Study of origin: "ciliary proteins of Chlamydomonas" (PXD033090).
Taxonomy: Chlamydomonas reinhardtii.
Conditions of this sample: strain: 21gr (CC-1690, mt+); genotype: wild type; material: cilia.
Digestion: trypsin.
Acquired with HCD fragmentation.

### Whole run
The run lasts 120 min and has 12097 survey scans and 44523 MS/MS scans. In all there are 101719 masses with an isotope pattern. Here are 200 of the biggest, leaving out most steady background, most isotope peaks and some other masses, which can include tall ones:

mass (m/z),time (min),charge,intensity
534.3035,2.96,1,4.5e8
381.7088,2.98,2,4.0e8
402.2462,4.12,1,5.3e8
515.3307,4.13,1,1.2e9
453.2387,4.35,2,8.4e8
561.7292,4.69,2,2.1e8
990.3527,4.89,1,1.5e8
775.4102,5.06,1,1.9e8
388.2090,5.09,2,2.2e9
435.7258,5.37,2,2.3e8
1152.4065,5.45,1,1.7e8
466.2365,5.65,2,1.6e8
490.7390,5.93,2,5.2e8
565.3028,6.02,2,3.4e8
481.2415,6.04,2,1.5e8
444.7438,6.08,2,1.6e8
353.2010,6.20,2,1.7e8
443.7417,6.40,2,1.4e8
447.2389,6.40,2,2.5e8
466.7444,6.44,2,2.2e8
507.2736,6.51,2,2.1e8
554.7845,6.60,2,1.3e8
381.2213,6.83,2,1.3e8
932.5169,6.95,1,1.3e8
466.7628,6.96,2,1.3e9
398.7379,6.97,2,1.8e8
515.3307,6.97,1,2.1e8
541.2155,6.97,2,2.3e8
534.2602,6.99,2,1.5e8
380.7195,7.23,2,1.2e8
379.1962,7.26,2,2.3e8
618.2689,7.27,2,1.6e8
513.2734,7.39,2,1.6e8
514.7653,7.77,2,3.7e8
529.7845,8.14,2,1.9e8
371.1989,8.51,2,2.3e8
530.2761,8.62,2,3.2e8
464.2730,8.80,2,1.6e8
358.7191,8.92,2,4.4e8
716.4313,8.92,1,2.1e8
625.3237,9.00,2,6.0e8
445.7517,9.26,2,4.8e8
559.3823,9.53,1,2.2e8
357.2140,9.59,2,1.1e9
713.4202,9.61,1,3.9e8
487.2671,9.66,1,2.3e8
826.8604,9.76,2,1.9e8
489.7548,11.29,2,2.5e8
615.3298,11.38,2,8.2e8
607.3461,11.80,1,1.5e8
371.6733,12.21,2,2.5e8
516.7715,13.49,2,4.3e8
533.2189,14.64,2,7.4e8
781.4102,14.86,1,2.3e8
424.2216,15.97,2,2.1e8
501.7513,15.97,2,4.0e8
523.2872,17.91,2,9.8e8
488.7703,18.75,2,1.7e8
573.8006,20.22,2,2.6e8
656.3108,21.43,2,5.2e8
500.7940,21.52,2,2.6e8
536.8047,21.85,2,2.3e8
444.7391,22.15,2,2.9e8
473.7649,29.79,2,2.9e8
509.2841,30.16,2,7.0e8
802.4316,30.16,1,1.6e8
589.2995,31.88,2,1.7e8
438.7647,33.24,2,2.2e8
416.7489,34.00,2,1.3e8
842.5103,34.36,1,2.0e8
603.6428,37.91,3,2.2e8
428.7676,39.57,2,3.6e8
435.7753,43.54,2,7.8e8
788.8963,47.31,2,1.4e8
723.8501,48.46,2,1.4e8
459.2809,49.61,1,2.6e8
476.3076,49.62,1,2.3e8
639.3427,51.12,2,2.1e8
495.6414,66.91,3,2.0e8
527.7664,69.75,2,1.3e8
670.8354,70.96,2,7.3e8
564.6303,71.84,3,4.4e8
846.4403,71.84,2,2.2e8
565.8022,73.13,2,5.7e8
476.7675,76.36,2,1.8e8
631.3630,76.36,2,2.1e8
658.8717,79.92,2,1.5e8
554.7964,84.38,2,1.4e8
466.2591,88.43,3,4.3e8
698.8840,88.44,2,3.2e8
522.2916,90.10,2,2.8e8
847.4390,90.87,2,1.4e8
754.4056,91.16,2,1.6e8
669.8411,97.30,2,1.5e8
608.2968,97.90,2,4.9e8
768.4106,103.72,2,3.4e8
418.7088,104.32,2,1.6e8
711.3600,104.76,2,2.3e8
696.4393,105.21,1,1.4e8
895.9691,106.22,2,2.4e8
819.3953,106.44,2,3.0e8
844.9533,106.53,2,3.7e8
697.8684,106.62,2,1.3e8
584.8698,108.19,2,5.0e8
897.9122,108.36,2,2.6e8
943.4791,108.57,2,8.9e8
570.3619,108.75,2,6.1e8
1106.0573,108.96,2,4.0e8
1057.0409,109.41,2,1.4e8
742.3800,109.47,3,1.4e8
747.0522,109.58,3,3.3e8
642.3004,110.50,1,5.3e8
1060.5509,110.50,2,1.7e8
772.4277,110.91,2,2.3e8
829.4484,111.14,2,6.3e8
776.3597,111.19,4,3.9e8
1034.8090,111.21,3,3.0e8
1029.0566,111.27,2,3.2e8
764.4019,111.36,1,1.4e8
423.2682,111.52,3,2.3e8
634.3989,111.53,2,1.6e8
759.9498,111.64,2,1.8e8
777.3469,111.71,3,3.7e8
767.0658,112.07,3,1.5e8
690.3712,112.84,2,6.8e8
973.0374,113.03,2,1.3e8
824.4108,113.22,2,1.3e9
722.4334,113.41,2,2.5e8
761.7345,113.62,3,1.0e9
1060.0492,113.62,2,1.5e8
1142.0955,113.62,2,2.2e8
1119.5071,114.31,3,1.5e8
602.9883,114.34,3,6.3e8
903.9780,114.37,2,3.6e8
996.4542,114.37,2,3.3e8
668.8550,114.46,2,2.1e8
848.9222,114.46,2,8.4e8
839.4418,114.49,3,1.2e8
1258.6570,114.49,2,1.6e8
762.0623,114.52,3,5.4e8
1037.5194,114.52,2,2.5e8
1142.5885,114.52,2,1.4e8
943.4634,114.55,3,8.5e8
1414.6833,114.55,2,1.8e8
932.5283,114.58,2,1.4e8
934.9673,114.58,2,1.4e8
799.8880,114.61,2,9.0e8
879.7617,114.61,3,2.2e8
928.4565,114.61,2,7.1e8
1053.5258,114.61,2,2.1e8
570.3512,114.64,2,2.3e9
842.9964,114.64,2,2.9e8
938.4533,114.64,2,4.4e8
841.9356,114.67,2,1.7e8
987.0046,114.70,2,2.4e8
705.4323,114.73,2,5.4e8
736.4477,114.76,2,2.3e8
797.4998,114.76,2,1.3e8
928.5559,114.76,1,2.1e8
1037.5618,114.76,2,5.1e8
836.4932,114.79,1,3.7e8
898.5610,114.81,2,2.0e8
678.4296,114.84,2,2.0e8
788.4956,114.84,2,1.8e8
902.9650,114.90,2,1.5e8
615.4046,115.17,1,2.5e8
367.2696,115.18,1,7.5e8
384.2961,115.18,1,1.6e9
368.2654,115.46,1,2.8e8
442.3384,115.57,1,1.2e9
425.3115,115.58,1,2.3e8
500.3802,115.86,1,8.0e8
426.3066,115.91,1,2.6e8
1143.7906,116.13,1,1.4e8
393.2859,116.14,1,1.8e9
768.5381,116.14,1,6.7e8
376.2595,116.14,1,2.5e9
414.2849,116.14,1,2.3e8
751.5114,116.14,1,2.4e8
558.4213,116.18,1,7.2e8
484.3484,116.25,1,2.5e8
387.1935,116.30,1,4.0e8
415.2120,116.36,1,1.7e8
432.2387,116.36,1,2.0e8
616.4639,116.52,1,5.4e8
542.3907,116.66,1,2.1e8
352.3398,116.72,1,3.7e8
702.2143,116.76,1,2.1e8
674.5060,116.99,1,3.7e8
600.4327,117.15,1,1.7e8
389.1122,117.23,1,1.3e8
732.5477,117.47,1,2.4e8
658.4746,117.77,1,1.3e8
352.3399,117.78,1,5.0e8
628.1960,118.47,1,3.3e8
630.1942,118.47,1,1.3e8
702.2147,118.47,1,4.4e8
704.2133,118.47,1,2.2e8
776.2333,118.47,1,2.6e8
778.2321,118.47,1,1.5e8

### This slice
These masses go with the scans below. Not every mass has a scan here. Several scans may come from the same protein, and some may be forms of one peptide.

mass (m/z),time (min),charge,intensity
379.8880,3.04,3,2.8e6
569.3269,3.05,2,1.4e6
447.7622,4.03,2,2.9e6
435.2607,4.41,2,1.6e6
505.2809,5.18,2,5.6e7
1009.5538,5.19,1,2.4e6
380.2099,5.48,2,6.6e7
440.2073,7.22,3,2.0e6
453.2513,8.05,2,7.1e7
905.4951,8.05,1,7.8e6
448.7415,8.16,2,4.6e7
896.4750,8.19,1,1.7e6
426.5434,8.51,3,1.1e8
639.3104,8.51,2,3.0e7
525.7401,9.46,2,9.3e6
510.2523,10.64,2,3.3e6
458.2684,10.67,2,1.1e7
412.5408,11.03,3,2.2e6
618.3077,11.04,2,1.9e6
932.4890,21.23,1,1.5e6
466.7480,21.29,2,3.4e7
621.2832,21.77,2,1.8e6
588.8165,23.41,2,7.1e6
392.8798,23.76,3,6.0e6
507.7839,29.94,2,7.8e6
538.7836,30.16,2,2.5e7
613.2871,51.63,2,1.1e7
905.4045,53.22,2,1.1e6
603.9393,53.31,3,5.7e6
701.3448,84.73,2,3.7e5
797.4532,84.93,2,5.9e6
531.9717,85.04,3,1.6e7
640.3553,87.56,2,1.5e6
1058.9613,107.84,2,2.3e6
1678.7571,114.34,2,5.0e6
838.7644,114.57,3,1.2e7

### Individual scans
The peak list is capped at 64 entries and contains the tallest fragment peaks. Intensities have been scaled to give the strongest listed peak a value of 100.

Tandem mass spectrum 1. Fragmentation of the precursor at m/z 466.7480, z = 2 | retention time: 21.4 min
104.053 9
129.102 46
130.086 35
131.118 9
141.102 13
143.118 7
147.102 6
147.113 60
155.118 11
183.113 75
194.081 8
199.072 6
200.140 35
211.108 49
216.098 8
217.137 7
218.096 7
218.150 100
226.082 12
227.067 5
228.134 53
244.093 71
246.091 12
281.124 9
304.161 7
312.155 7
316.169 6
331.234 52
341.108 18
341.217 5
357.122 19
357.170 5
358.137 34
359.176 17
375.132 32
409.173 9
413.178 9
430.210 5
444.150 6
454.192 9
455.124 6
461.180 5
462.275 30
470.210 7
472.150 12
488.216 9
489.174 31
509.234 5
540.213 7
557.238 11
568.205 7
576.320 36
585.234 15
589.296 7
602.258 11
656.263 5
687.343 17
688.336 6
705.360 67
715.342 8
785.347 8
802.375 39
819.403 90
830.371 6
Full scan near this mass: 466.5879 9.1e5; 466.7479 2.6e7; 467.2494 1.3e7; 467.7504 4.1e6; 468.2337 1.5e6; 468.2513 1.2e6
Labelled peaks: 147.113 = y1, 218.150 = y2, 331.234 = y3, 462.275 = y4, 576.320 = y5, 705.360 = y6, 819.403 = y7, 228.134 = b2, 602.258 = b5, 715.342 = b6, 129.102 = y1-H2O, 130.086 = y1-NH3, 687.343 = y6-H2O, 688.336 = y6-NH3, 802.375 = y7-NH3, 211.108 = b2-NH3, 454.192 = b4-NH3, 585.234 = b5-NH3, 200.140 = a2, 216.098 = int NE-CO, 218.096 = int NM-CO, 226.082 = int NE-H2O, 244.093 = int NE, 246.091 = int NM, 316.169 = int MLA, 357.122 = int ENM-H2O, 358.137 = int NEN, 359.176 = int NML, 375.132 = int ENM, 430.210 = int NMLA, 488.216 = int ENML, 489.174 = int NENM, 104.053 = immonium M
Candidate sequences: {"LNENMLAK": "confident"}
Protein: Tektin (CHLREDRAFT_24358, A8J8F6)

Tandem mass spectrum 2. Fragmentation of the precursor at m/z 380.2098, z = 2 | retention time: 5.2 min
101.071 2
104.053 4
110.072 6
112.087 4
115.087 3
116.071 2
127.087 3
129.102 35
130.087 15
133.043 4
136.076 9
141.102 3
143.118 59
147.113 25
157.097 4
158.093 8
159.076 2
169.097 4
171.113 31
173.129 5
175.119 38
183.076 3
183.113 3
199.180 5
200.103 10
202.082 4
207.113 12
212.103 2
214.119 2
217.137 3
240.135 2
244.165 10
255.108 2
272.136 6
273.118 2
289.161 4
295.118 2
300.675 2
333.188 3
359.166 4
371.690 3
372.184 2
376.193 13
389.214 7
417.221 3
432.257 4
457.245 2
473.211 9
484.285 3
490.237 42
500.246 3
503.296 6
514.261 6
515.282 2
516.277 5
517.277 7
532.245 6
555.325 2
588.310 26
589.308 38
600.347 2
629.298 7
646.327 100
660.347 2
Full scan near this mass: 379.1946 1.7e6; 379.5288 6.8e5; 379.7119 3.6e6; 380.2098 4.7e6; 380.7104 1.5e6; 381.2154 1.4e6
Labelled peaks: 175.119 = y1, 289.161 = y2, 376.193 = y3, 490.237 = y4, 589.308 = y5, 646.327 = y6, 171.113 = b2, 158.093 = y1-NH3, 272.136 = y2-NH3, 359.166 = y3-NH3, 473.211 = y4-NH3, 629.298 = y6-NH3, 143.118 = a2, 129.102 = int GV-CO, 157.097 = int GV, 202.082 = int NS, 214.119 = int VN, 112.087 = immonium R-NH3
Candidate sequences: {"IGVNSNR": "confident"}
Protein: Tektin (CHLREDRAFT_24358, A8J8F6)

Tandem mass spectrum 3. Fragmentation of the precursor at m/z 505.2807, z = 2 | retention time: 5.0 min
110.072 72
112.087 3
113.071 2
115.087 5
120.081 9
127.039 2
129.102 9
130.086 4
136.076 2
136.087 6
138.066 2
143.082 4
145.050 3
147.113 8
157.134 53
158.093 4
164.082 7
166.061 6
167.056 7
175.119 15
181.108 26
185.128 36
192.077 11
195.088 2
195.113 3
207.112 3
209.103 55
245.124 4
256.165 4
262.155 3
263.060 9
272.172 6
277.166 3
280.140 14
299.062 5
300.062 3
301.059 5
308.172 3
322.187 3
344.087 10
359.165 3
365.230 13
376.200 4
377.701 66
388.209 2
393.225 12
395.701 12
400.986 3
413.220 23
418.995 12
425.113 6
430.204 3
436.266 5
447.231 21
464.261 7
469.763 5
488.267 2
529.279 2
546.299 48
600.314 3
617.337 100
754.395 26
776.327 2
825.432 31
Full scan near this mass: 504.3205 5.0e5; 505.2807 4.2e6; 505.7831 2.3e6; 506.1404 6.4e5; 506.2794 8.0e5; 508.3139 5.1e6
Labelled peaks: 175.119 = y1, 447.231 = y4, 546.299 = y5, 617.337 = y6, 754.395 = y7, 377.701 = y7 2+, 825.432 = y8, 413.220 = y8 2+, 469.763 = y9 2+, 185.128 = b2, 256.165 = b3, 393.225 = b4, 464.261 = b5, 158.093 = y1-NH3, 245.124 = y2-NH3, 359.165 = y3-NH3, 430.204 = y4-NH3, 600.314 = y6-NH3, 157.134 = a2, 365.230 = a4, 436.266 = a5, 181.108 = int AH-CO, 209.103 = int AH, 280.140 = int AHA, 308.172 = int HAV, 322.187 = int IAH, 110.072 = immonium H, 112.087 = immonium R-NH3
Candidate sequences: {"AIAHAVANSR": "confident"}
Protein: Tektin (CHLREDRAFT_24358, A8J8F6)

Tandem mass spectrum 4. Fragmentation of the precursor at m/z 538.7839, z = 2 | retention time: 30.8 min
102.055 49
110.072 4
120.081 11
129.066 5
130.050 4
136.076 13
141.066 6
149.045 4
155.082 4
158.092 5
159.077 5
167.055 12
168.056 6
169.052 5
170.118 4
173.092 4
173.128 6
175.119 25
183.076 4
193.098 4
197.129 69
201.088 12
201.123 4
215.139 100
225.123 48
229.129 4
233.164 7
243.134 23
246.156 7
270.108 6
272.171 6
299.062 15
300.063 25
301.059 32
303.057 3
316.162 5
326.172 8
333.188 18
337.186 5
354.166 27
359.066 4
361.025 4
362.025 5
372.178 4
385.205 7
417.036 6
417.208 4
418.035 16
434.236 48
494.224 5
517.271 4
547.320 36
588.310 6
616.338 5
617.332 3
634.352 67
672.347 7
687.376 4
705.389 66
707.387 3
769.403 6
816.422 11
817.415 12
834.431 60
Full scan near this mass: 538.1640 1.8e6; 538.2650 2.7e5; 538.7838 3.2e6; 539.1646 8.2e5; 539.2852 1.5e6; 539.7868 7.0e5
Labelled peaks: 175.119 = y1, 246.156 = y2, 333.188 = y3, 434.236 = y4, 547.320 = y5, 634.352 = y6, 705.389 = y7, 834.431 = y8, 243.134 = b2, 372.178 = b3, 158.092 = y1-NH3, 229.129 = y2-NH3, 316.162 = y3-NH3, 417.208 = y4-NH3, 616.338 = y6-H2O, 687.376 = y7-H2O, 816.422 = y8-H2O, 225.123 = b2-H2O, 354.166 = b3-H2O, 102.055 = a1, 215.139 = a2, 141.066 = int AS-H2O, 159.077 = int AS, 173.092 = int EA-CO, 173.128 = int SL-CO, 183.076 = int EA-H2O, 201.088 = int EA, 201.123 = int SL
Candidate sequences: {"ELEASLTSAR": "confident"}
Protein: Tektin (CHLREDRAFT_24358, A8J8F6)

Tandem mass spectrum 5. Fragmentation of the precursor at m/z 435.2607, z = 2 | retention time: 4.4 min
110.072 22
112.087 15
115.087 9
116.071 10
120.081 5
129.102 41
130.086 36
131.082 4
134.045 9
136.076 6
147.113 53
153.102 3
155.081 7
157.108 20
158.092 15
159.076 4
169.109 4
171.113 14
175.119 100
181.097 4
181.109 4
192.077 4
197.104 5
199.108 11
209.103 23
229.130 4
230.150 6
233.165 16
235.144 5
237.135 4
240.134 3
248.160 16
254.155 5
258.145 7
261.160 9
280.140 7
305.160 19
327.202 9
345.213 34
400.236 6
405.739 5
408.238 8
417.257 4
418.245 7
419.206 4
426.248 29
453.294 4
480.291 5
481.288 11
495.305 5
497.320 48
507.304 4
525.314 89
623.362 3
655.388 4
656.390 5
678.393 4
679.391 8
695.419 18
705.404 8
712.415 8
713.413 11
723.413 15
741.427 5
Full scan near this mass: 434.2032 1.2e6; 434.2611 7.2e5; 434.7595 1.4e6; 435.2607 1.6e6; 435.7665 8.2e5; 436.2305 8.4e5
Labelled peaks: 175.119 = y1, 655.388 = y6, 712.415 = y7, 495.305 = b5, 248.160 = b5 2+, 623.362 = b6, 157.108 = y1-H2O, 158.092 = y1-NH3, 229.130 = y2-NH3, 197.104 = b2-NH3, 426.248 = parent-NH3 2+, 112.087 = immonium R-NH3, 656.390 = y6 M+1, 713.413 = y7 M+1
Candidate sequences: {"RGPLAQAR picked at isotope +1": "fairly confident", "RPATVPTK": "doubtful"}
The evidence is split between these peptides.
Protein: Tektin (CHLREDRAFT_24358, A8J8F6)

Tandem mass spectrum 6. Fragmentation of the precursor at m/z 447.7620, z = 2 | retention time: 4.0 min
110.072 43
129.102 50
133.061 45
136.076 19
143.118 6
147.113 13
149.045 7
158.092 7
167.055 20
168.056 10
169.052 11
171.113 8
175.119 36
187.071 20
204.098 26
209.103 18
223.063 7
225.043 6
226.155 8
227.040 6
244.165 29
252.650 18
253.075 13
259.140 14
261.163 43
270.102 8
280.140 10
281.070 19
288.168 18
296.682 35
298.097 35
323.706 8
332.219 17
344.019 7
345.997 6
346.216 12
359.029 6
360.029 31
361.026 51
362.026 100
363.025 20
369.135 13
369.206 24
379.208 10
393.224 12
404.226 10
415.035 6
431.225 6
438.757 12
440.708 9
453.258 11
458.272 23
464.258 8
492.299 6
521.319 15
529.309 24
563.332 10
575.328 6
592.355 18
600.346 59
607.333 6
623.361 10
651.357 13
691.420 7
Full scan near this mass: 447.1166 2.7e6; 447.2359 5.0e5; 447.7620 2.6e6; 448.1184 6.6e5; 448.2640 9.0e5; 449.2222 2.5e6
Labelled peaks: 133.061 = y1, 204.098 = y2, 521.319 = b5, 261.163 = b5 2+, 592.355 = b6, 296.682 = b6 2+, 691.420 = b7, 346.216 = b7 2+, 187.071 = y2-NH3, 252.650 = b5-NH3 2+, 575.328 = b6-NH3, 288.168 = b6-NH3 2+, 438.757 = parent-H2O 2+, 280.140 = int AHA, 379.208 = int AHAV, 393.224 = int AIAH, 110.072 = immonium H
Candidate sequences: {"KAIAHAVAN": "fairly confident"}
Protein: Tektin (CHLREDRAFT_24358, A8J8F6)

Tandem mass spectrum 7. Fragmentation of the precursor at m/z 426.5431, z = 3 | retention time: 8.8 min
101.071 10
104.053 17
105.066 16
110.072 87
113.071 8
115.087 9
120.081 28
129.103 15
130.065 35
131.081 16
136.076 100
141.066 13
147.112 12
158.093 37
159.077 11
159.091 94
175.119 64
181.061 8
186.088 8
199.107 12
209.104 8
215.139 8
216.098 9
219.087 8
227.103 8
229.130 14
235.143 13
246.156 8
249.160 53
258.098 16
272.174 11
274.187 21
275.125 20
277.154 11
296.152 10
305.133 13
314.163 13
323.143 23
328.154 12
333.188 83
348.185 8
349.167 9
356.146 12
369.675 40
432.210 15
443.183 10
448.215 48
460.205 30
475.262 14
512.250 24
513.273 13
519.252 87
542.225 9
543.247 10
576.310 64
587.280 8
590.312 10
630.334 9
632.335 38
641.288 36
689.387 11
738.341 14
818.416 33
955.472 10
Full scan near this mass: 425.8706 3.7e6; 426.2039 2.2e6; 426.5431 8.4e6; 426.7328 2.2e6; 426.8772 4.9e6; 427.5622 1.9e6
Labelled peaks: 175.119 = y1, 246.156 = y2, 333.188 = y3, 448.215 = y4, 519.252 = y5, 632.335 = y6, 818.416 = y7, 955.472 = y8, 186.088 = b2, 323.143 = b3, 460.205 = b4, 229.130 = y2-NH3, 216.098 = y4-NH3 2+, 305.133 = b3-H2O, 443.183 = b4-NH3, 543.247 = b10-H2O 2+, 158.093 = a2, 432.210 = a4, 131.081 = int SA-CO, 141.066 = int SA-H2O, 159.077 = int SA, 209.104 = int AH, 275.125 = int HH, 110.072 = immonium H, 159.091 = immonium W
Candidate sequences: {"NAHHWLADSAR": "confident"}
Protein: Tektin (CHLREDRAFT_24358, A8J8F6)

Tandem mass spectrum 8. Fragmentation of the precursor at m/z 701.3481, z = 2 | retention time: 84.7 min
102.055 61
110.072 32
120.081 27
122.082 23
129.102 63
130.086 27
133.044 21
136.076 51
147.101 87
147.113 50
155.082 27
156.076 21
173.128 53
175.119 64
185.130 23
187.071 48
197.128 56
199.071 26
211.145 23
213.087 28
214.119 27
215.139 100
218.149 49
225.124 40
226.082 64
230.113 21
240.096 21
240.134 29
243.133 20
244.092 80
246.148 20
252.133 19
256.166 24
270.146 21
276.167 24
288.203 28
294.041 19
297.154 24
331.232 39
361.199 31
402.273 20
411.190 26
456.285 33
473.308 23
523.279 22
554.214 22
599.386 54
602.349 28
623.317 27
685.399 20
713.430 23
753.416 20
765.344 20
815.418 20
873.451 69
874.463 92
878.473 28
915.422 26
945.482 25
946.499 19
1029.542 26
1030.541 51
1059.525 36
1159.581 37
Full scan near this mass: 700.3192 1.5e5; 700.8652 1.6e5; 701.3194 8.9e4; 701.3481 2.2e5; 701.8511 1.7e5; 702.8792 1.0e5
Labelled peaks: 147.113 = y1, 218.149 = y2, 331.232 = y3, 402.273 = y4, 473.308 = y5, 602.349 = y6, 945.482 = y9, 1059.525 = y10, 244.092 = b2, 129.102 = y1-H2O, 130.086 = y1-NH3, 456.285 = y5-NH3, 226.082 = b2-H2O, 554.214 = b5-H2O, 102.055 = a1, 256.166 = int AAL
Candidate sequences: {"ENVNDEVEAALAK": "confident"}
Protein: Tektin (CHLREDRAFT_24358, A8J8F6)

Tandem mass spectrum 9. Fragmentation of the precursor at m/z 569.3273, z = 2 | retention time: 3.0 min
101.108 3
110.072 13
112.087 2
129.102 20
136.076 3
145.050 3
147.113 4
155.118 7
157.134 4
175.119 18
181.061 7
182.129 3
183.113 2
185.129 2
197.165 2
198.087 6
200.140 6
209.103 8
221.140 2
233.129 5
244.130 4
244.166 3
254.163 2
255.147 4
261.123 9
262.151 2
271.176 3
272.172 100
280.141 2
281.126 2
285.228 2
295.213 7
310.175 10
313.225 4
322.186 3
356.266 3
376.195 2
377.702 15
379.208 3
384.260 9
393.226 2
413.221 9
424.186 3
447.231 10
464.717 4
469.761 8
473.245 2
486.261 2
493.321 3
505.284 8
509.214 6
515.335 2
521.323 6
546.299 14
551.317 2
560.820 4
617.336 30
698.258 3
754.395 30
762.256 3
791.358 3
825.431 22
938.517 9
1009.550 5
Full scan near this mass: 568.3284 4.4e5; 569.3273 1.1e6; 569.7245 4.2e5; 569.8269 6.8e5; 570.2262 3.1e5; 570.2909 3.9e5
Against scan 3, this peptide measures about 128.09 Da heavier. Recurring here: that scan's y4, y5, y6, y7, y7 2+, y8, y8 2+ and y9 2+. Moved by the same mass: scan 3's b2 to 313.225 (b3 here), b3 to 384.260 (b4 here), b4 to 521.323 (b5 here).
Labelled peaks: 175.119 = y1, 262.151 = y2, 376.195 = y3, 447.231 = y4, 546.299 = y5, 617.336 = y6, 754.395 = y7, 377.702 = y7 2+, 825.431 = y8, 413.221 = y8 2+, 938.517 = y9, 469.761 = y9 2+, 1009.550 = y10, 505.284 = y10 2+, 200.140 = b2, 313.225 = b3, 384.260 = b4, 521.323 = b5, 182.129 = b2-H2O, 183.113 = b2-NH3, 295.213 = b3-H2O, 101.108 = a1, 285.228 = a3, 356.266 = a4, 493.321 = a5, 560.820 = parent-NH3 2+, 157.134 = int AI-CO, 185.129 = int AI, 209.103 = int AH, 280.141 = int AHA, 322.186 = int IAH, 379.208 = int AHAV, 393.226 = int AIAH, 110.072 = immonium H, 112.087 = immonium R-NH3
Candidate sequences: {"KAIAHAVANSR": "confident"}
Protein: Tektin (CHLREDRAFT_24358, A8J8F6)

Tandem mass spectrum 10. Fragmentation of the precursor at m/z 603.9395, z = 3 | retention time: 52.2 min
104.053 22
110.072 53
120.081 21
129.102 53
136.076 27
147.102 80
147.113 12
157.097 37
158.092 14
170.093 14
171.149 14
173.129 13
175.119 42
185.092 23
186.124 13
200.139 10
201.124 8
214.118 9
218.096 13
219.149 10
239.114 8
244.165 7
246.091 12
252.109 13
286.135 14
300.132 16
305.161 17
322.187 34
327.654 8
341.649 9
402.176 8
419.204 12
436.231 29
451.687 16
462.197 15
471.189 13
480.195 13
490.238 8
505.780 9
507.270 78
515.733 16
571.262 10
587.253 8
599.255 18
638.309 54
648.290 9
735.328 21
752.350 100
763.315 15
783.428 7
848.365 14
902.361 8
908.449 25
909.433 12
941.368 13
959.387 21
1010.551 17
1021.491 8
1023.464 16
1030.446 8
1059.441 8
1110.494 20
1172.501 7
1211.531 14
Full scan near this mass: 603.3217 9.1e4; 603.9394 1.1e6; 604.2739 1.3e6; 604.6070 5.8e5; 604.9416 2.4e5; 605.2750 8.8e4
Labelled peaks: 175.119 = y1, 322.187 = y2, 436.231 = y3, 507.270 = y4, 638.309 = y5, 752.350 = y6, 908.449 = y8, 1023.464 = y9, 1110.494 = y10, 1211.531 = y11, 185.092 = b2, 462.197 = b4, 599.255 = b5, 300.132 = b5 2+, 902.361 = b8, 451.687 = b8 2+, 959.387 = b9, 480.195 = b9 2+, 1172.501 = b11, 158.092 = y1-NH3, 305.161 = y2-NH3, 419.204 = y3-NH3, 490.238 = y4-NH3, 735.328 = y6-NH3, 848.365 = y15-NH3 2+, 341.649 = b6-H2O 2+, 941.368 = b9-H2O, 471.189 = b9-H2O 2+, 157.097 = a2, 571.262 = a5, 186.124 = int VN-CO, 214.118 = int VN, 218.096 = int NM-CO, 239.114 = int HT, 246.091 = int NM, 252.109 = int NH, 104.053 = immonium M, 110.072 = immonium H, 120.081 = immonium F, 136.076 = immonium Y
Candidate sequences: {"PSYNHTSN(+0.98)GVNMANFR": "confident"}
Protein: Tektin (CHLREDRAFT_24358, A8J8F6)

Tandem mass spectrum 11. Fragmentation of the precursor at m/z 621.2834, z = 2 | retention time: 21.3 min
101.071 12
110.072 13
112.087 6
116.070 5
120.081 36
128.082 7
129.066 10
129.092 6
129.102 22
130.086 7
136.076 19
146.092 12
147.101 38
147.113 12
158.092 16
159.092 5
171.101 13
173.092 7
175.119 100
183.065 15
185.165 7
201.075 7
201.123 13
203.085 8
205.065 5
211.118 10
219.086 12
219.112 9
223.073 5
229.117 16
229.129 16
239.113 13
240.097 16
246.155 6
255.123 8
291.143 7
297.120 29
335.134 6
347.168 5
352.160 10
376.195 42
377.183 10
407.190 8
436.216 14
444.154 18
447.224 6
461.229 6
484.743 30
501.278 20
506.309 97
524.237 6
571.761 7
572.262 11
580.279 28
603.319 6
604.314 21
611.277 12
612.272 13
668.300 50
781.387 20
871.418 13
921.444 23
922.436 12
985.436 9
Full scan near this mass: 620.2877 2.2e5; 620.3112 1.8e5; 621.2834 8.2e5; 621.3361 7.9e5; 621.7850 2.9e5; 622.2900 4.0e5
Labelled peaks: 175.119 = y1, 377.183 = y3, 524.237 = y4, 611.277 = y5, 668.300 = y6, 781.387 = y7, 985.436 = y9, 158.092 = y1-NH3, 921.444 = y9-CH4SO, 239.113 = b2-H2O, 240.097 = b2-NH3, 297.120 = b3-NH3, 444.154 = b4-NH3, 101.071 = a1, 229.129 = a2, 612.272 = parent-H2O 2+, 112.087 = immonium R-NH3, 120.081 = immonium F
Candidate sequences: {"QQGM(+15.99)LGSFSDR": "confident"}
Protein: Tektin (CHLREDRAFT_24358, A8J8F6)

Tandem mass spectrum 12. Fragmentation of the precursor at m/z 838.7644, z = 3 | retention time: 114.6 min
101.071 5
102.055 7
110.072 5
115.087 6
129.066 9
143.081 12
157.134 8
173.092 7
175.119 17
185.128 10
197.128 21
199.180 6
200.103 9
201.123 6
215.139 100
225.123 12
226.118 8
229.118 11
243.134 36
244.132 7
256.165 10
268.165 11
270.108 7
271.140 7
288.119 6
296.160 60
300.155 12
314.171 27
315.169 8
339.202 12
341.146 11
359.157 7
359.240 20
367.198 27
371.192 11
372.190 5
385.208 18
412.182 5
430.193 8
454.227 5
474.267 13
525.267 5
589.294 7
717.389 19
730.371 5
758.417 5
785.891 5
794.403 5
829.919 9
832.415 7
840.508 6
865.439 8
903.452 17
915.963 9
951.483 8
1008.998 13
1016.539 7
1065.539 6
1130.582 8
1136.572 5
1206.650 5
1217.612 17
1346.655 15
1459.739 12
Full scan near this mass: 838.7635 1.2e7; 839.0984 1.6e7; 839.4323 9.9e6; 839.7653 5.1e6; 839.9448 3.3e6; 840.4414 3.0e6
Labelled peaks: 175.119 = y1, 359.240 = y3, 474.267 = y4, 589.294 = y5, 717.389 = y6, 832.415 = y7, 903.452 = y8, 1016.539 = y9, 1130.582 = y10, 1217.612 = y11, 1346.655 = y12, 1459.739 = y13, 730.371 = y13 2+, 794.403 = y14 2+, 829.919 = y15 2+, 865.439 = y16 2+, 915.963 = y17 2+, 951.483 = y18 2+, 1008.998 = y19 2+, 1065.539 = y20 2+, 1136.572 = y22 2+, 243.134 = b2, 314.171 = b3, 385.208 = b4, 785.891 = y14-NH3 2+, 225.123 = b2-H2O, 296.160 = b3-H2O, 367.198 = b4-H2O, 102.055 = a1, 215.139 = a2, 115.087 = int AA-CO, 143.081 = int AA, 157.134 = int IA-CO, 173.092 = int AT, 185.128 = int IA, 200.103 = int AQ, 201.123 = int LD-CO, 229.118 = int LD, 256.165 = int IAA, 270.108 = int DAT-H2O, 271.140 = int AAQ, 288.119 = int DAT, 300.155 = int ALD, 359.157 = int DKD, 371.192 = int QLE, 372.190 = int TAAQ, 430.193 = int ADKD, 101.071 = immonium Q
Candidate sequences: {"EIAALDATAAQLESNIADKDDALR": "confident"}
Protein: Tektin (CHLREDRAFT_24358, A8J8F6)

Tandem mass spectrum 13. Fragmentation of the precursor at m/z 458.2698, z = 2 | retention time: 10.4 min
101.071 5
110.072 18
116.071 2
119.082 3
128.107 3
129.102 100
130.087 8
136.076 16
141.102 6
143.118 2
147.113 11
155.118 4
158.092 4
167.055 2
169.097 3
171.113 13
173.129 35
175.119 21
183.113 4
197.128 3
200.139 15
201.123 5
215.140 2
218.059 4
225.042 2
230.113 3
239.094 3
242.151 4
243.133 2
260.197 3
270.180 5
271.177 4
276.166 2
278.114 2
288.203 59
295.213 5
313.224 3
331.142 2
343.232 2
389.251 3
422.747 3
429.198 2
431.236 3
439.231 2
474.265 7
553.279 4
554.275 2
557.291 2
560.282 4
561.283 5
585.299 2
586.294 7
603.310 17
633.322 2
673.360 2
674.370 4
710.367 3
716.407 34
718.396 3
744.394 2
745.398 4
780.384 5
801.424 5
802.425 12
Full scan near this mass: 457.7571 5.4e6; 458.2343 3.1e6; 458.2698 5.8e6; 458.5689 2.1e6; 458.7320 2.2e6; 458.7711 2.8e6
Labelled peaks: 175.119 = y1, 288.203 = y2, 474.265 = y4, 603.310 = y5, 422.747 = y7 2+, 200.139 = b2, 313.224 = b3, 158.092 = y1-NH3, 271.177 = y2-NH3, 585.299 = y5-H2O, 183.113 = b2-NH3, 295.213 = b3-H2O, 429.198 = int LEAD
Candidate sequences: {"AKLEADLR": "confident"}
Protein: Tektin (CHLREDRAFT_24358, A8J8F6)

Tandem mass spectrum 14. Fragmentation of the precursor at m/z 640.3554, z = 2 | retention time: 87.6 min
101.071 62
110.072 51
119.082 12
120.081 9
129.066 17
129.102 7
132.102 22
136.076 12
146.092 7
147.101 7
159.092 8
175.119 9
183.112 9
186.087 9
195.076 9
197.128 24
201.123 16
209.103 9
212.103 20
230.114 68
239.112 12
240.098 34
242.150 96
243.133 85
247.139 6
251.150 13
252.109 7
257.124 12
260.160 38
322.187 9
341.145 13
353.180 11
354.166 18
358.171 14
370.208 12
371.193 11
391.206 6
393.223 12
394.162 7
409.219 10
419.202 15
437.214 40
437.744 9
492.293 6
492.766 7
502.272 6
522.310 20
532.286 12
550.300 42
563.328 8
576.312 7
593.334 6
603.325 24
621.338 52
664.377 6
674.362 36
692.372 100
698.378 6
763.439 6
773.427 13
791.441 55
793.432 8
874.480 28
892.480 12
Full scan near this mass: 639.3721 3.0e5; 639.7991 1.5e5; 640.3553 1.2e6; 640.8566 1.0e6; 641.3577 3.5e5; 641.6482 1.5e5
Labelled peaks: 132.102 = y1, 260.160 = y2, 437.214 = b4, 550.300 = b5, 621.338 = b6, 692.372 = b7, 791.441 = b8, 892.480 = b9, 242.150 = y2-H2O, 243.133 = y2-NH3, 370.208 = y3-H2O, 371.193 = y3-NH3, 419.202 = b4-H2O, 532.286 = b5-H2O, 603.325 = b6-H2O, 674.362 = b7-H2O, 773.427 = b8-H2O, 874.480 = b9-H2O, 437.744 = b9-H2O 2+, 201.123 = a2, 409.219 = a4, 664.377 = a7, 209.103 = int AH, 212.103 = int TQ-H2O, 230.114 = int TQ, 251.150 = int HL, 257.124 = int QQ, 322.187 = int AHL, 358.171 = int TQQ, 393.223 = int AHLA, 101.071 = immonium Q, 110.072 = immonium H
Candidate sequences: {"EVAHLAAVTQQL": "confident"}
Protein: Tektin (CHLREDRAFT_24358, A8J8F6)

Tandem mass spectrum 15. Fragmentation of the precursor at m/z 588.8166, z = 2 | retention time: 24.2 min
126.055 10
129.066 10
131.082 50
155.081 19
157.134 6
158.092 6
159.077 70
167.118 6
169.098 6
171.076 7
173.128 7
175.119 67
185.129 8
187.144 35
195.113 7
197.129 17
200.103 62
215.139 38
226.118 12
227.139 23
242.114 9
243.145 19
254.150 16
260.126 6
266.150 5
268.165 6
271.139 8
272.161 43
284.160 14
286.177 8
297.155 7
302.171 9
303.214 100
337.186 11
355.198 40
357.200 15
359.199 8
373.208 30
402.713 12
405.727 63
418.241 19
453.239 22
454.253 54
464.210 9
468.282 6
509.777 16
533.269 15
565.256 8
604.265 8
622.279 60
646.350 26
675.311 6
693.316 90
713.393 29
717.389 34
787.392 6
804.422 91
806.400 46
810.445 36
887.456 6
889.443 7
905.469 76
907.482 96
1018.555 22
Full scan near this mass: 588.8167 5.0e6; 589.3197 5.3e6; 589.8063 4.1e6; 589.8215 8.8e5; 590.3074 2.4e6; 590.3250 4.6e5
Labelled peaks: 175.119 = y1, 303.214 = y2, 418.241 = y3, 533.269 = y4, 646.350 = y5, 717.389 = y6, 359.199 = y6 2+, 804.422 = y7, 402.713 = y7 2+, 905.469 = y8, 453.239 = y8 2+, 1018.555 = y9, 509.777 = y9 2+, 159.077 = b2, 272.161 = b3, 373.208 = b4, 158.092 = y1-NH3, 787.392 = y7-NH3, 887.456 = y8-H2O, 254.150 = b3-H2O, 355.198 = b4-H2O, 131.082 = a2, 157.134 = int AL-CO, 185.129 = int AL, 187.144 = int LT-CO, 197.129 = int LT-H2O, 215.139 = int LT, 242.114 = int TSA-H2O, 260.126 = int TSA, 268.165 = int ALT-H2O, 284.160 = int LTS-H2O, 286.177 = int ALT, 302.171 = int LTS
Candidate sequences: {"SALTSALDDKR": "confident"}
Protein: Tektin (CHLREDRAFT_24358, A8J8F6)
Probable co-eluting peptide: ASITLAGTSSDR (2+), giving 464.210 = y4, 565.256 = y5, 622.279 = y6, 693.316 = y7, 806.400 = y8

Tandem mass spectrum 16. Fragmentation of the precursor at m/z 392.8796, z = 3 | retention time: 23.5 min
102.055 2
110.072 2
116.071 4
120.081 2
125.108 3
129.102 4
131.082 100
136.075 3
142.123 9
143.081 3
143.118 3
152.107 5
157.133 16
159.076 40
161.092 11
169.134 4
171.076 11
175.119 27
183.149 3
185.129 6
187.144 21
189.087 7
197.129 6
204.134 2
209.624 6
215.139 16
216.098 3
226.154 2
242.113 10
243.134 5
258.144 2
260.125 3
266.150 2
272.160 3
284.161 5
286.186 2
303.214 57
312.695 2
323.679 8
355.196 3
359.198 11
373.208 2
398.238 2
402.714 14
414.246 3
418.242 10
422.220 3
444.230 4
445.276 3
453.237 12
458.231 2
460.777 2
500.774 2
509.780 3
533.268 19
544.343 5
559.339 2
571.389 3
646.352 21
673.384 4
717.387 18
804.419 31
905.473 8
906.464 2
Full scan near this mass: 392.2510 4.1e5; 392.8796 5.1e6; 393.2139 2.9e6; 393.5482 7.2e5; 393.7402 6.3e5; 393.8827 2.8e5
Same neutral mass as scan 15, at another charge. Shared peaks include scan 15's y5, y6, y6 2+, y7, y7 2+, y8, y8 2+ and y9 2+.
Labelled peaks: 175.119 = y1, 303.214 = y2, 418.242 = y3, 209.624 = y3 2+, 533.268 = y4, 646.352 = y5, 323.679 = y5 2+, 717.387 = y6, 359.198 = y6 2+, 804.419 = y7, 402.714 = y7 2+, 905.473 = y8, 453.237 = y8 2+, 509.780 = y9 2+, 159.076 = b2, 272.160 = b3, 373.208 = b4, 286.186 = y2-NH3, 444.230 = y8-H2O 2+, 500.774 = y9-H2O 2+, 355.196 = b4-H2O, 131.082 = a2, 157.133 = int AL-CO, 161.092 = int TS-CO, 171.076 = int TS-H2O, 185.129 = int AL, 187.144 = int LT-CO, 189.087 = int TS, 197.129 = int LT-H2O, 215.139 = int LT, 242.113 = int TSA-H2O, 260.125 = int TSA
Candidate sequences: {"SALTSALDDKR": "confident"}
Protein: Tektin (CHLREDRAFT_24358, A8J8F6)

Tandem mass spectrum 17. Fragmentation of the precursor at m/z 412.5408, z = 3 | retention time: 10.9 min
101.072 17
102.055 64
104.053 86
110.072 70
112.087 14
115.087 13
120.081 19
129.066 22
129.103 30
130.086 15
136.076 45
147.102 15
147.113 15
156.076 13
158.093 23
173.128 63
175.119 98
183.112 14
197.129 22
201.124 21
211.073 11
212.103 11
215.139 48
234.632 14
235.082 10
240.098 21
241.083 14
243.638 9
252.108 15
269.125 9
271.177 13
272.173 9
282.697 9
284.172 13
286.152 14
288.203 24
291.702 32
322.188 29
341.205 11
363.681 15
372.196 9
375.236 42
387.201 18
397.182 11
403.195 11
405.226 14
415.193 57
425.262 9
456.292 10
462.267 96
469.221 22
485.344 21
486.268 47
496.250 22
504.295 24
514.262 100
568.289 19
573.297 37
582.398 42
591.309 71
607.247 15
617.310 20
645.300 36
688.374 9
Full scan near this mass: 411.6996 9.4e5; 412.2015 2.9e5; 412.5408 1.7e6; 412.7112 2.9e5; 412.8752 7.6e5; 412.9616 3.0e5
Labelled peaks: none
Candidate sequences: unassigned

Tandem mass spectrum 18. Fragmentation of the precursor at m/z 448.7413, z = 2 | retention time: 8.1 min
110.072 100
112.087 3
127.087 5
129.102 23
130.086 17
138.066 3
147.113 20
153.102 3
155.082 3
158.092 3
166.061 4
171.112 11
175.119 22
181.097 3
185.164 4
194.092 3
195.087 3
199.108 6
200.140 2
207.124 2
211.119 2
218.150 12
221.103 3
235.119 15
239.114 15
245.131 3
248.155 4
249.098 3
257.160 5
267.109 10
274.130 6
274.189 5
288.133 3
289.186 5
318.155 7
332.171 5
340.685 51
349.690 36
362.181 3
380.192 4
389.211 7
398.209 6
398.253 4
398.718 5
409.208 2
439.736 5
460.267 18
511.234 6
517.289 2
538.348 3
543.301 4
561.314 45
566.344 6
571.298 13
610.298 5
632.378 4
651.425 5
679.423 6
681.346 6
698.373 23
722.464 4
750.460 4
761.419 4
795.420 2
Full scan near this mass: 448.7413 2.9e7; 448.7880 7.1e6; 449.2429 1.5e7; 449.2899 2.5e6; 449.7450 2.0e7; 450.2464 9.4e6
Labelled peaks: 175.119 = y1, 274.189 = y2, 460.267 = y3, 561.314 = y4, 698.373 = y5, 349.690 = y5 2+, 795.420 = y6, 199.108 = b2, 158.092 = y1-NH3, 257.160 = y2-NH3, 543.301 = y4-H2O, 681.346 = y5-NH3, 340.685 = y5-H2O 2+, 389.211 = y6-H2O 2+, 181.097 = b2-H2O, 318.155 = b3-H2O, 171.112 = a2, 439.736 = parent-H2O 2+, 207.124 = int PH-CO, 211.119 = int HT-CO, 221.103 = int HT-H2O, 235.119 = int PH, 239.114 = int HT, 288.133 = int TW, 110.072 = immonium H, 112.087 = immonium R-NH3
Candidate sequences: {"TPHTWVR": "confident"}
Protein: Tektin (CHLREDRAFT_24358, A8J8F6)

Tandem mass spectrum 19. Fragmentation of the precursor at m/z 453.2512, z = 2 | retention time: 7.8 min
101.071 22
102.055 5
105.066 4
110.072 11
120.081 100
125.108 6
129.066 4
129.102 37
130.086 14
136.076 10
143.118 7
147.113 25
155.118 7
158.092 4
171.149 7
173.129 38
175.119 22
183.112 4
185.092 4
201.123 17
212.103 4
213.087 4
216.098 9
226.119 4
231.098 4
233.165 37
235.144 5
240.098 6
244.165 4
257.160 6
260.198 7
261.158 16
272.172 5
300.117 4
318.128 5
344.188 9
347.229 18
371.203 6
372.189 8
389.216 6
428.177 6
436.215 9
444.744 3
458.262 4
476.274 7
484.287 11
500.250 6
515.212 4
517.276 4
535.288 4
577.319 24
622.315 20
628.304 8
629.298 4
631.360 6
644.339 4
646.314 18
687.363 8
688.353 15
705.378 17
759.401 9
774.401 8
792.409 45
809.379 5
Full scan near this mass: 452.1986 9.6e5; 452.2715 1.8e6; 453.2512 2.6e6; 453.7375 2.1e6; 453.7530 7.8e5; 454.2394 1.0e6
Labelled peaks: 147.113 = y1, 260.198 = y2, 347.229 = y3, 476.274 = y4, 577.319 = y5, 705.378 = y6, 792.409 = y7, 201.123 = b2, 129.102 = y1-H2O, 130.086 = y1-NH3, 458.262 = y4-H2O, 687.363 = y6-H2O, 688.353 = y6-NH3, 344.188 = y6-H2O 2+, 774.401 = y7-H2O, 183.112 = b2-H2O, 173.129 = a2, 300.117 = int TES-H2O, 318.128 = int TES, 101.071 = immonium Q, 102.055 = immonium E
Candidate sequences: {"LSQTESLK": "confident"}
Protein: Tektin (CHLREDRAFT_24358, A8J8F6)
Probable co-eluting peptide: FLEQQNK (2+), giving 261.158 = b2, 389.216 = y3, 517.276 = y4, 646.314 = y5, 759.401 = y6

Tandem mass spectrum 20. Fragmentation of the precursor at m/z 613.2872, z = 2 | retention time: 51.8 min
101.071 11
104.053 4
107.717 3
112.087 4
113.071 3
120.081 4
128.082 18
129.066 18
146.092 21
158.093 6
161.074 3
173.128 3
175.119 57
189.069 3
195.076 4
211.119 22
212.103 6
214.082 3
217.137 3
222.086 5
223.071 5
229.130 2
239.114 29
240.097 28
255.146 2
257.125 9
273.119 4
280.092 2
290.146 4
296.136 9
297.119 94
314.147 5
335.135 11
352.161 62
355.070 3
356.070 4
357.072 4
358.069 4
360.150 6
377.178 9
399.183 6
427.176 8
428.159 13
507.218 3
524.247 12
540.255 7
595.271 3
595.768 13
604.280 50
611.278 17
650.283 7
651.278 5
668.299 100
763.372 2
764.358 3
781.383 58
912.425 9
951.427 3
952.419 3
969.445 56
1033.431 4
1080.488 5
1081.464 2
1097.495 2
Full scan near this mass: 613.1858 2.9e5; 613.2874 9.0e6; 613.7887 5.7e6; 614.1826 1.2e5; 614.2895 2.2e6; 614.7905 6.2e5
Compared with scan 11, this peptide measures about 15.99 Da lighter. The peaks in common include scan 11's y1, y3, y4, y5, y6 and y7. Moved by the same mass: that scan's y9 to 969.445.
Labelled peaks: 175.119 = y1, 290.146 = y2, 377.178 = y3, 524.247 = y4, 611.278 = y5, 668.299 = y6, 781.383 = y7, 912.425 = y8, 969.445 = y9, 1097.495 = y10, 257.125 = b2, 314.147 = b3, 158.093 = y1-NH3, 273.119 = y2-NH3, 360.150 = y3-NH3, 507.218 = y4-NH3, 650.283 = y6-H2O, 651.278 = y6-NH3, 763.372 = y7-H2O, 764.358 = y7-NH3, 951.427 = y9-H2O, 952.419 = y9-NH3, 1080.488 = y10-NH3, 239.114 = b2-H2O, 240.097 = b2-NH3, 296.136 = b3-H2O, 297.119 = b3-NH3, 427.176 = b4-H2O, 428.159 = b4-NH3, 540.255 = b5-H2O, 101.071 = a1, 229.130 = a2, 604.280 = parent-H2O 2+, 161.074 = int GM-CO, 189.069 = int GM, 104.053 = immonium M, 112.087 = immonium R-NH3, 120.081 = immonium F
Candidate sequences: {"QQGMLGSFSDR": "confident"}
Protein: Tektin (CHLREDRAFT_24358, A8J8F6)

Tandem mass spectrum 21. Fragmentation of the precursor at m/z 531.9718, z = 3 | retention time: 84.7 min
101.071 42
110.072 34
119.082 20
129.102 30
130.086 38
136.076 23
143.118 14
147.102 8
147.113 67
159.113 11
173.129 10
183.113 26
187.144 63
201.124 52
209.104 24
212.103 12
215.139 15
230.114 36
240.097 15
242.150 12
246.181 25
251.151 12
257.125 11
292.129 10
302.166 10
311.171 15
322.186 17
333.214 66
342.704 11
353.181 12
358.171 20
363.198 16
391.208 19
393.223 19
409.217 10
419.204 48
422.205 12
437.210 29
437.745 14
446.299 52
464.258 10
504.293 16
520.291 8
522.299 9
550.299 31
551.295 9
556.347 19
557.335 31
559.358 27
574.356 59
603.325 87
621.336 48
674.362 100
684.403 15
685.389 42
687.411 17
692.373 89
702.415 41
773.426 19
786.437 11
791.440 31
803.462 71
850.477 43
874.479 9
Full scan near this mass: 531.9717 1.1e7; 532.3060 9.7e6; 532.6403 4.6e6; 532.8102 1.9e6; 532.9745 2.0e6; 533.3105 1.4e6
Against scan 14, this peptide measures about 314.20 Da heavier. Recurring here: that scan's b4, b5, b6, b7 and b8. Shifted by that mass: that scan's y1 to 446.299 (y4 here), y2 to 574.356 (y5 here).
Labelled peaks: 147.113 = y1, 246.181 = y2, 333.214 = y3, 446.299 = y4, 574.356 = y5, 702.415 = y6, 803.462 = y7, 437.210 = b4, 550.299 = b5, 621.336 = b6, 311.171 = b6 2+, 692.373 = b7, 791.440 = b8, 129.102 = y1-H2O, 130.086 = y1-NH3, 215.139 = y4-NH3 2+, 556.347 = y5-H2O, 557.335 = y5-NH3, 684.403 = y6-H2O, 685.389 = y6-NH3, 342.704 = y6-H2O 2+, 786.437 = y7-NH3, 419.204 = b4-H2O, 603.325 = b6-H2O, 302.166 = b6-H2O 2+, 674.362 = b7-H2O, 773.426 = b8-H2O, 874.479 = b9-H2O, 437.745 = b9-H2O 2+, 201.124 = a2, 409.217 = a4, 209.104 = int AH, 212.103 = int TQ-H2O, 230.114 = int TQ, 242.150 = int QL, 251.151 = int HL, 257.125 = int QQ, 322.186 = int AHL, 358.171 = int TQQ, 393.223 = int AHLA, 101.071 = immonium Q, 110.072 = immonium H
Candidate sequences: {"EVAHLAAVTQQLSVK": "confident"}
Protein: Tektin (CHLREDRAFT_24358, A8J8F6)

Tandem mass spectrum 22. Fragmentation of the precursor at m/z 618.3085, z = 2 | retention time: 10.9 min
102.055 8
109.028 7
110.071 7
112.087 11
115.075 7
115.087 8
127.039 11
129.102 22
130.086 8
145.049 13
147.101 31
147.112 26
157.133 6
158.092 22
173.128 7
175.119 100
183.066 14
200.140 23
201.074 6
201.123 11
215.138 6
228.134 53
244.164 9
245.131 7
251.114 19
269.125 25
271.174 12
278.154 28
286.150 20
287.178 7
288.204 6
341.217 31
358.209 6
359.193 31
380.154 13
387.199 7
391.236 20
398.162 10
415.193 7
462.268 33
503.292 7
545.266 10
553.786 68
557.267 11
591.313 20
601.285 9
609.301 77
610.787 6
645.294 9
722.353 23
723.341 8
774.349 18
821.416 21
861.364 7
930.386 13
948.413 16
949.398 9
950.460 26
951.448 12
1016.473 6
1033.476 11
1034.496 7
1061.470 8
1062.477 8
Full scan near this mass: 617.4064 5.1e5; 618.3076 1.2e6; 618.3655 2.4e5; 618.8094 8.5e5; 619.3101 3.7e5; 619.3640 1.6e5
Labelled peaks: none
Candidate sequences: none found

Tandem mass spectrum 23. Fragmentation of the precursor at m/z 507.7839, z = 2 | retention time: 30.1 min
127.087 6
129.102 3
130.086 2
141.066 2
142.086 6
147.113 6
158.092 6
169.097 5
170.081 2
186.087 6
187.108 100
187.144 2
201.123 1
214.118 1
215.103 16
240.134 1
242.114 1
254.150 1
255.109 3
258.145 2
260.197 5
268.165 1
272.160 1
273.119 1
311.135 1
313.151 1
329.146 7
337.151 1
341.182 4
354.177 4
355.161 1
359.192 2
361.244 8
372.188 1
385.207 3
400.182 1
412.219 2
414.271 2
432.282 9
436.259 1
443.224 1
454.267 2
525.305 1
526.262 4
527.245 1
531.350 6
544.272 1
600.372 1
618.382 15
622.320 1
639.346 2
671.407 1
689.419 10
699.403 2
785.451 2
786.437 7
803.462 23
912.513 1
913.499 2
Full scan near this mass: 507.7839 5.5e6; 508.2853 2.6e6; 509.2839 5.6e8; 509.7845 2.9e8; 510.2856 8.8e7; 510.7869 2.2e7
Labelled peaks: 786.437 = y7, 158.092 = y1-NH3, 385.207 = y7-NH3 2+, 201.123 = a2, 272.160 = a3
Candidate sequences: {"EVAQLEAVR": "tentative"}
Protein: Tektin (CHLREDRAFT_24358, A8J8F6), if the peptide is right

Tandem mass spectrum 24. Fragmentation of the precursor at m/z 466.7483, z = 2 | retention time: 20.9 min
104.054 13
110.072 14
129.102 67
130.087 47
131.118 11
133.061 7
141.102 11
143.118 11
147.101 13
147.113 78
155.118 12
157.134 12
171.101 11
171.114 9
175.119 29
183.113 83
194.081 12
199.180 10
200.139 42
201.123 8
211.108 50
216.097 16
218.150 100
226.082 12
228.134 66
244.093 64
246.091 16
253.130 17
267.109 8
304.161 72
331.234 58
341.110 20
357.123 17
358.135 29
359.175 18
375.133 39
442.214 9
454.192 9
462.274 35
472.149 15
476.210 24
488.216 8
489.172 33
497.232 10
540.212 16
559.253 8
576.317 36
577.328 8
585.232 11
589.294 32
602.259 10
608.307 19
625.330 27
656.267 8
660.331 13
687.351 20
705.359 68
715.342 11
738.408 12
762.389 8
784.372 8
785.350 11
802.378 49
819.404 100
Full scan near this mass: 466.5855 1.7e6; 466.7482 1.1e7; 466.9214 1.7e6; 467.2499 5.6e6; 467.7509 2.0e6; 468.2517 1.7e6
Same precursor as scan 1. Shared peaks include that scan's b6, y1, y2, y3, y4, y5, y6 and y7.
Labelled peaks: 147.113 = y1, 218.150 = y2, 331.234 = y3, 462.274 = y4, 576.317 = y5, 705.359 = y6, 819.404 = y7, 228.134 = b2, 602.259 = b5, 715.342 = b6, 129.102 = y1-H2O, 130.087 = y1-NH3, 201.123 = y2-NH3, 687.351 = y6-H2O, 802.378 = y7-NH3, 211.108 = b2-NH3, 454.192 = b4-NH3, 585.232 = b5-NH3, 200.139 = a2, 216.097 = int NE-CO, 226.082 = int NE-H2O, 244.093 = int NE, 246.091 = int NM, 357.123 = int ENM-H2O, 358.135 = int NEN, 359.175 = int NML, 375.133 = int ENM, 488.216 = int ENML, 104.054 = immonium M
Candidate sequences: {"LNENMLAK": "confident"}
Protein: Tektin (CHLREDRAFT_24358, A8J8F6)

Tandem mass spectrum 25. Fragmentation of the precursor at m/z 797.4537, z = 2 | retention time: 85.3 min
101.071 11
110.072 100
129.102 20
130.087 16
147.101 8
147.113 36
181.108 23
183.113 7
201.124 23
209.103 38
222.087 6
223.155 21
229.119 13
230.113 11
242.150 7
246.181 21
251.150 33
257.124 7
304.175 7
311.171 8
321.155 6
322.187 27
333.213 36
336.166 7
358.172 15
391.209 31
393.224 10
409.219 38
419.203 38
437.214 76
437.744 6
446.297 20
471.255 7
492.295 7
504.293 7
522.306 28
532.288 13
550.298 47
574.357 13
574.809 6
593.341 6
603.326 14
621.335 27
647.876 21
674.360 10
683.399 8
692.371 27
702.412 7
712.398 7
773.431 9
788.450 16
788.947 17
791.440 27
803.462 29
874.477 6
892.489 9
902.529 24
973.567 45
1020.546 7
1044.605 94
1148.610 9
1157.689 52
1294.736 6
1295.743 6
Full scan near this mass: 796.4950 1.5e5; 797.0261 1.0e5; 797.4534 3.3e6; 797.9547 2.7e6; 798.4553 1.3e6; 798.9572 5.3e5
The same neutral mass as scan 21, at another charge. Recurring here: scan 21's b8, y1, y2, y3, y4, y5, y6 and y7.
Labelled peaks: 147.113 = y1, 246.181 = y2, 333.213 = y3, 446.297 = y4, 574.357 = y5, 702.412 = y6, 803.462 = y7, 902.529 = y8, 973.567 = y9, 1044.605 = y10, 1157.689 = y11, 1294.736 = y12, 647.876 = y12 2+, 683.399 = y13 2+, 229.119 = b2, 437.214 = b4, 550.298 = b5, 621.335 = b6, 692.371 = b7, 791.440 = b8, 892.489 = b9, 1020.546 = b10, 1148.610 = b11, 574.809 = b11 2+, 129.102 = y1-H2O, 130.087 = y1-NH3, 419.203 = b4-H2O, 532.288 = b5-H2O, 603.326 = b6-H2O, 674.360 = b7-H2O, 773.431 = b8-H2O, 874.477 = b9-H2O, 437.744 = b9-H2O 2+, 201.124 = a2, 409.219 = a4, 522.306 = a5, 593.341 = a6, 788.450 = parent-H2O 2+, 181.108 = int AH-CO, 209.103 = int AH, 223.155 = int HL-CO, 230.113 = int TQ, 242.150 = int QL, 251.150 = int HL, 257.124 = int QQ, 322.187 = int AHL, 358.172 = int TQQ, 393.224 = int AHLA, 471.255 = int TQQL, 101.071 = immonium Q, 110.072 = immonium H, 788.947 = parent-H2O 2+ M+1, 1295.743 = y12 M+1
Candidate sequences: {"EVAHLAAVTQQLSVK": "confident"}
Protein: Tektin (CHLREDRAFT_24358, A8J8F6)

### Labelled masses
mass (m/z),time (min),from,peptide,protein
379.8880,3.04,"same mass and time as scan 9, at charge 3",KAIAHAVANSR,CHLREDRAFT_24358
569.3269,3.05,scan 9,KAIAHAVANSR,CHLREDRAFT_24358
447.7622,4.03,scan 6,KAIAHAVAN,CHLREDRAFT_24358
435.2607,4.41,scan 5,RGPLAQAR picked at isotope +1,CHLREDRAFT_24358
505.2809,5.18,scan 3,AIAHAVANSR,CHLREDRAFT_24358
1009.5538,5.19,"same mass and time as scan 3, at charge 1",AIAHAVANSR,CHLREDRAFT_24358
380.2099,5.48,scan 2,IGVNSNR,CHLREDRAFT_24358
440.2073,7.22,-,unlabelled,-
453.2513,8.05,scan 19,LSQTESLK,CHLREDRAFT_24358
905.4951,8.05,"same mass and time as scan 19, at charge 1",LSQTESLK,CHLREDRAFT_24358
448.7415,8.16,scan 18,TPHTWVR,CHLREDRAFT_24358
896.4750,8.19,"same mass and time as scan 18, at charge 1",TPHTWVR,CHLREDRAFT_24358
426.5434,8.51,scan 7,NAHHWLADSAR,CHLREDRAFT_24358
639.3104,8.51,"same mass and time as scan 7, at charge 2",NAHHWLADSAR,CHLREDRAFT_24358
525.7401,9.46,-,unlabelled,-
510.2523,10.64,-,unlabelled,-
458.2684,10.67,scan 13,AKLEADLR,CHLREDRAFT_24358
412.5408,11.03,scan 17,unlabelled,-
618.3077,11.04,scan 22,unlabelled,-
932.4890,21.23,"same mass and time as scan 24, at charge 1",LNENMLAK,CHLREDRAFT_24358
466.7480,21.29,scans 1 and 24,LNENMLAK,CHLREDRAFT_24358
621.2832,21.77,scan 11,QQGM(+15.99)LGSFSDR,CHLREDRAFT_24358
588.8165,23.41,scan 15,SALTSALDDKR,CHLREDRAFT_24358
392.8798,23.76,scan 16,SALTSALDDKR,CHLREDRAFT_24358
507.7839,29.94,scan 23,EVAQLEAVR (uncertain),"CHLREDRAFT_24358, if the peptide is right"
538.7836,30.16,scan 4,ELEASLTSAR,CHLREDRAFT_24358
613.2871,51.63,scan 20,QQGMLGSFSDR,CHLREDRAFT_24358
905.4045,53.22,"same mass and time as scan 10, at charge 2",PSYNHTSN(+0.98)GVNMANFR,CHLREDRAFT_24358
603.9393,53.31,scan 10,PSYNHTSN(+0.98)GVNMANFR,CHLREDRAFT_24358
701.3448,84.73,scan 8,ENVNDEVEAALAK,CHLREDRAFT_24358
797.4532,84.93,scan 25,EVAHLAAVTQQLSVK,CHLREDRAFT_24358
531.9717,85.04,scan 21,EVAHLAAVTQQLSVK,CHLREDRAFT_24358
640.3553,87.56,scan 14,EVAHLAAVTQQL,CHLREDRAFT_24358
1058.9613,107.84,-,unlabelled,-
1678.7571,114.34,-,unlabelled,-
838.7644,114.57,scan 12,EIAALDATAAQLESNIADKDDALR,CHLREDRAFT_24358

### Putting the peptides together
- Scans 1, 2, 3, 4, 5, 6, 7, 8, 9, 10, 11, 12, 13, 14, 15, 16, 18, 19, 20, 21, 24 and 25: 18 peptides of Tektin (CHLREDRAFT_24358, A8J8F6). These scans cover residues 2-17, 87-94, 129-135, 159-169, 189-196, 236-242, 250-260, 263-273, 283-290, 320-337, 350-377, 384-407 and 450-459 of its 482 residues. Scan 23 may belong here too.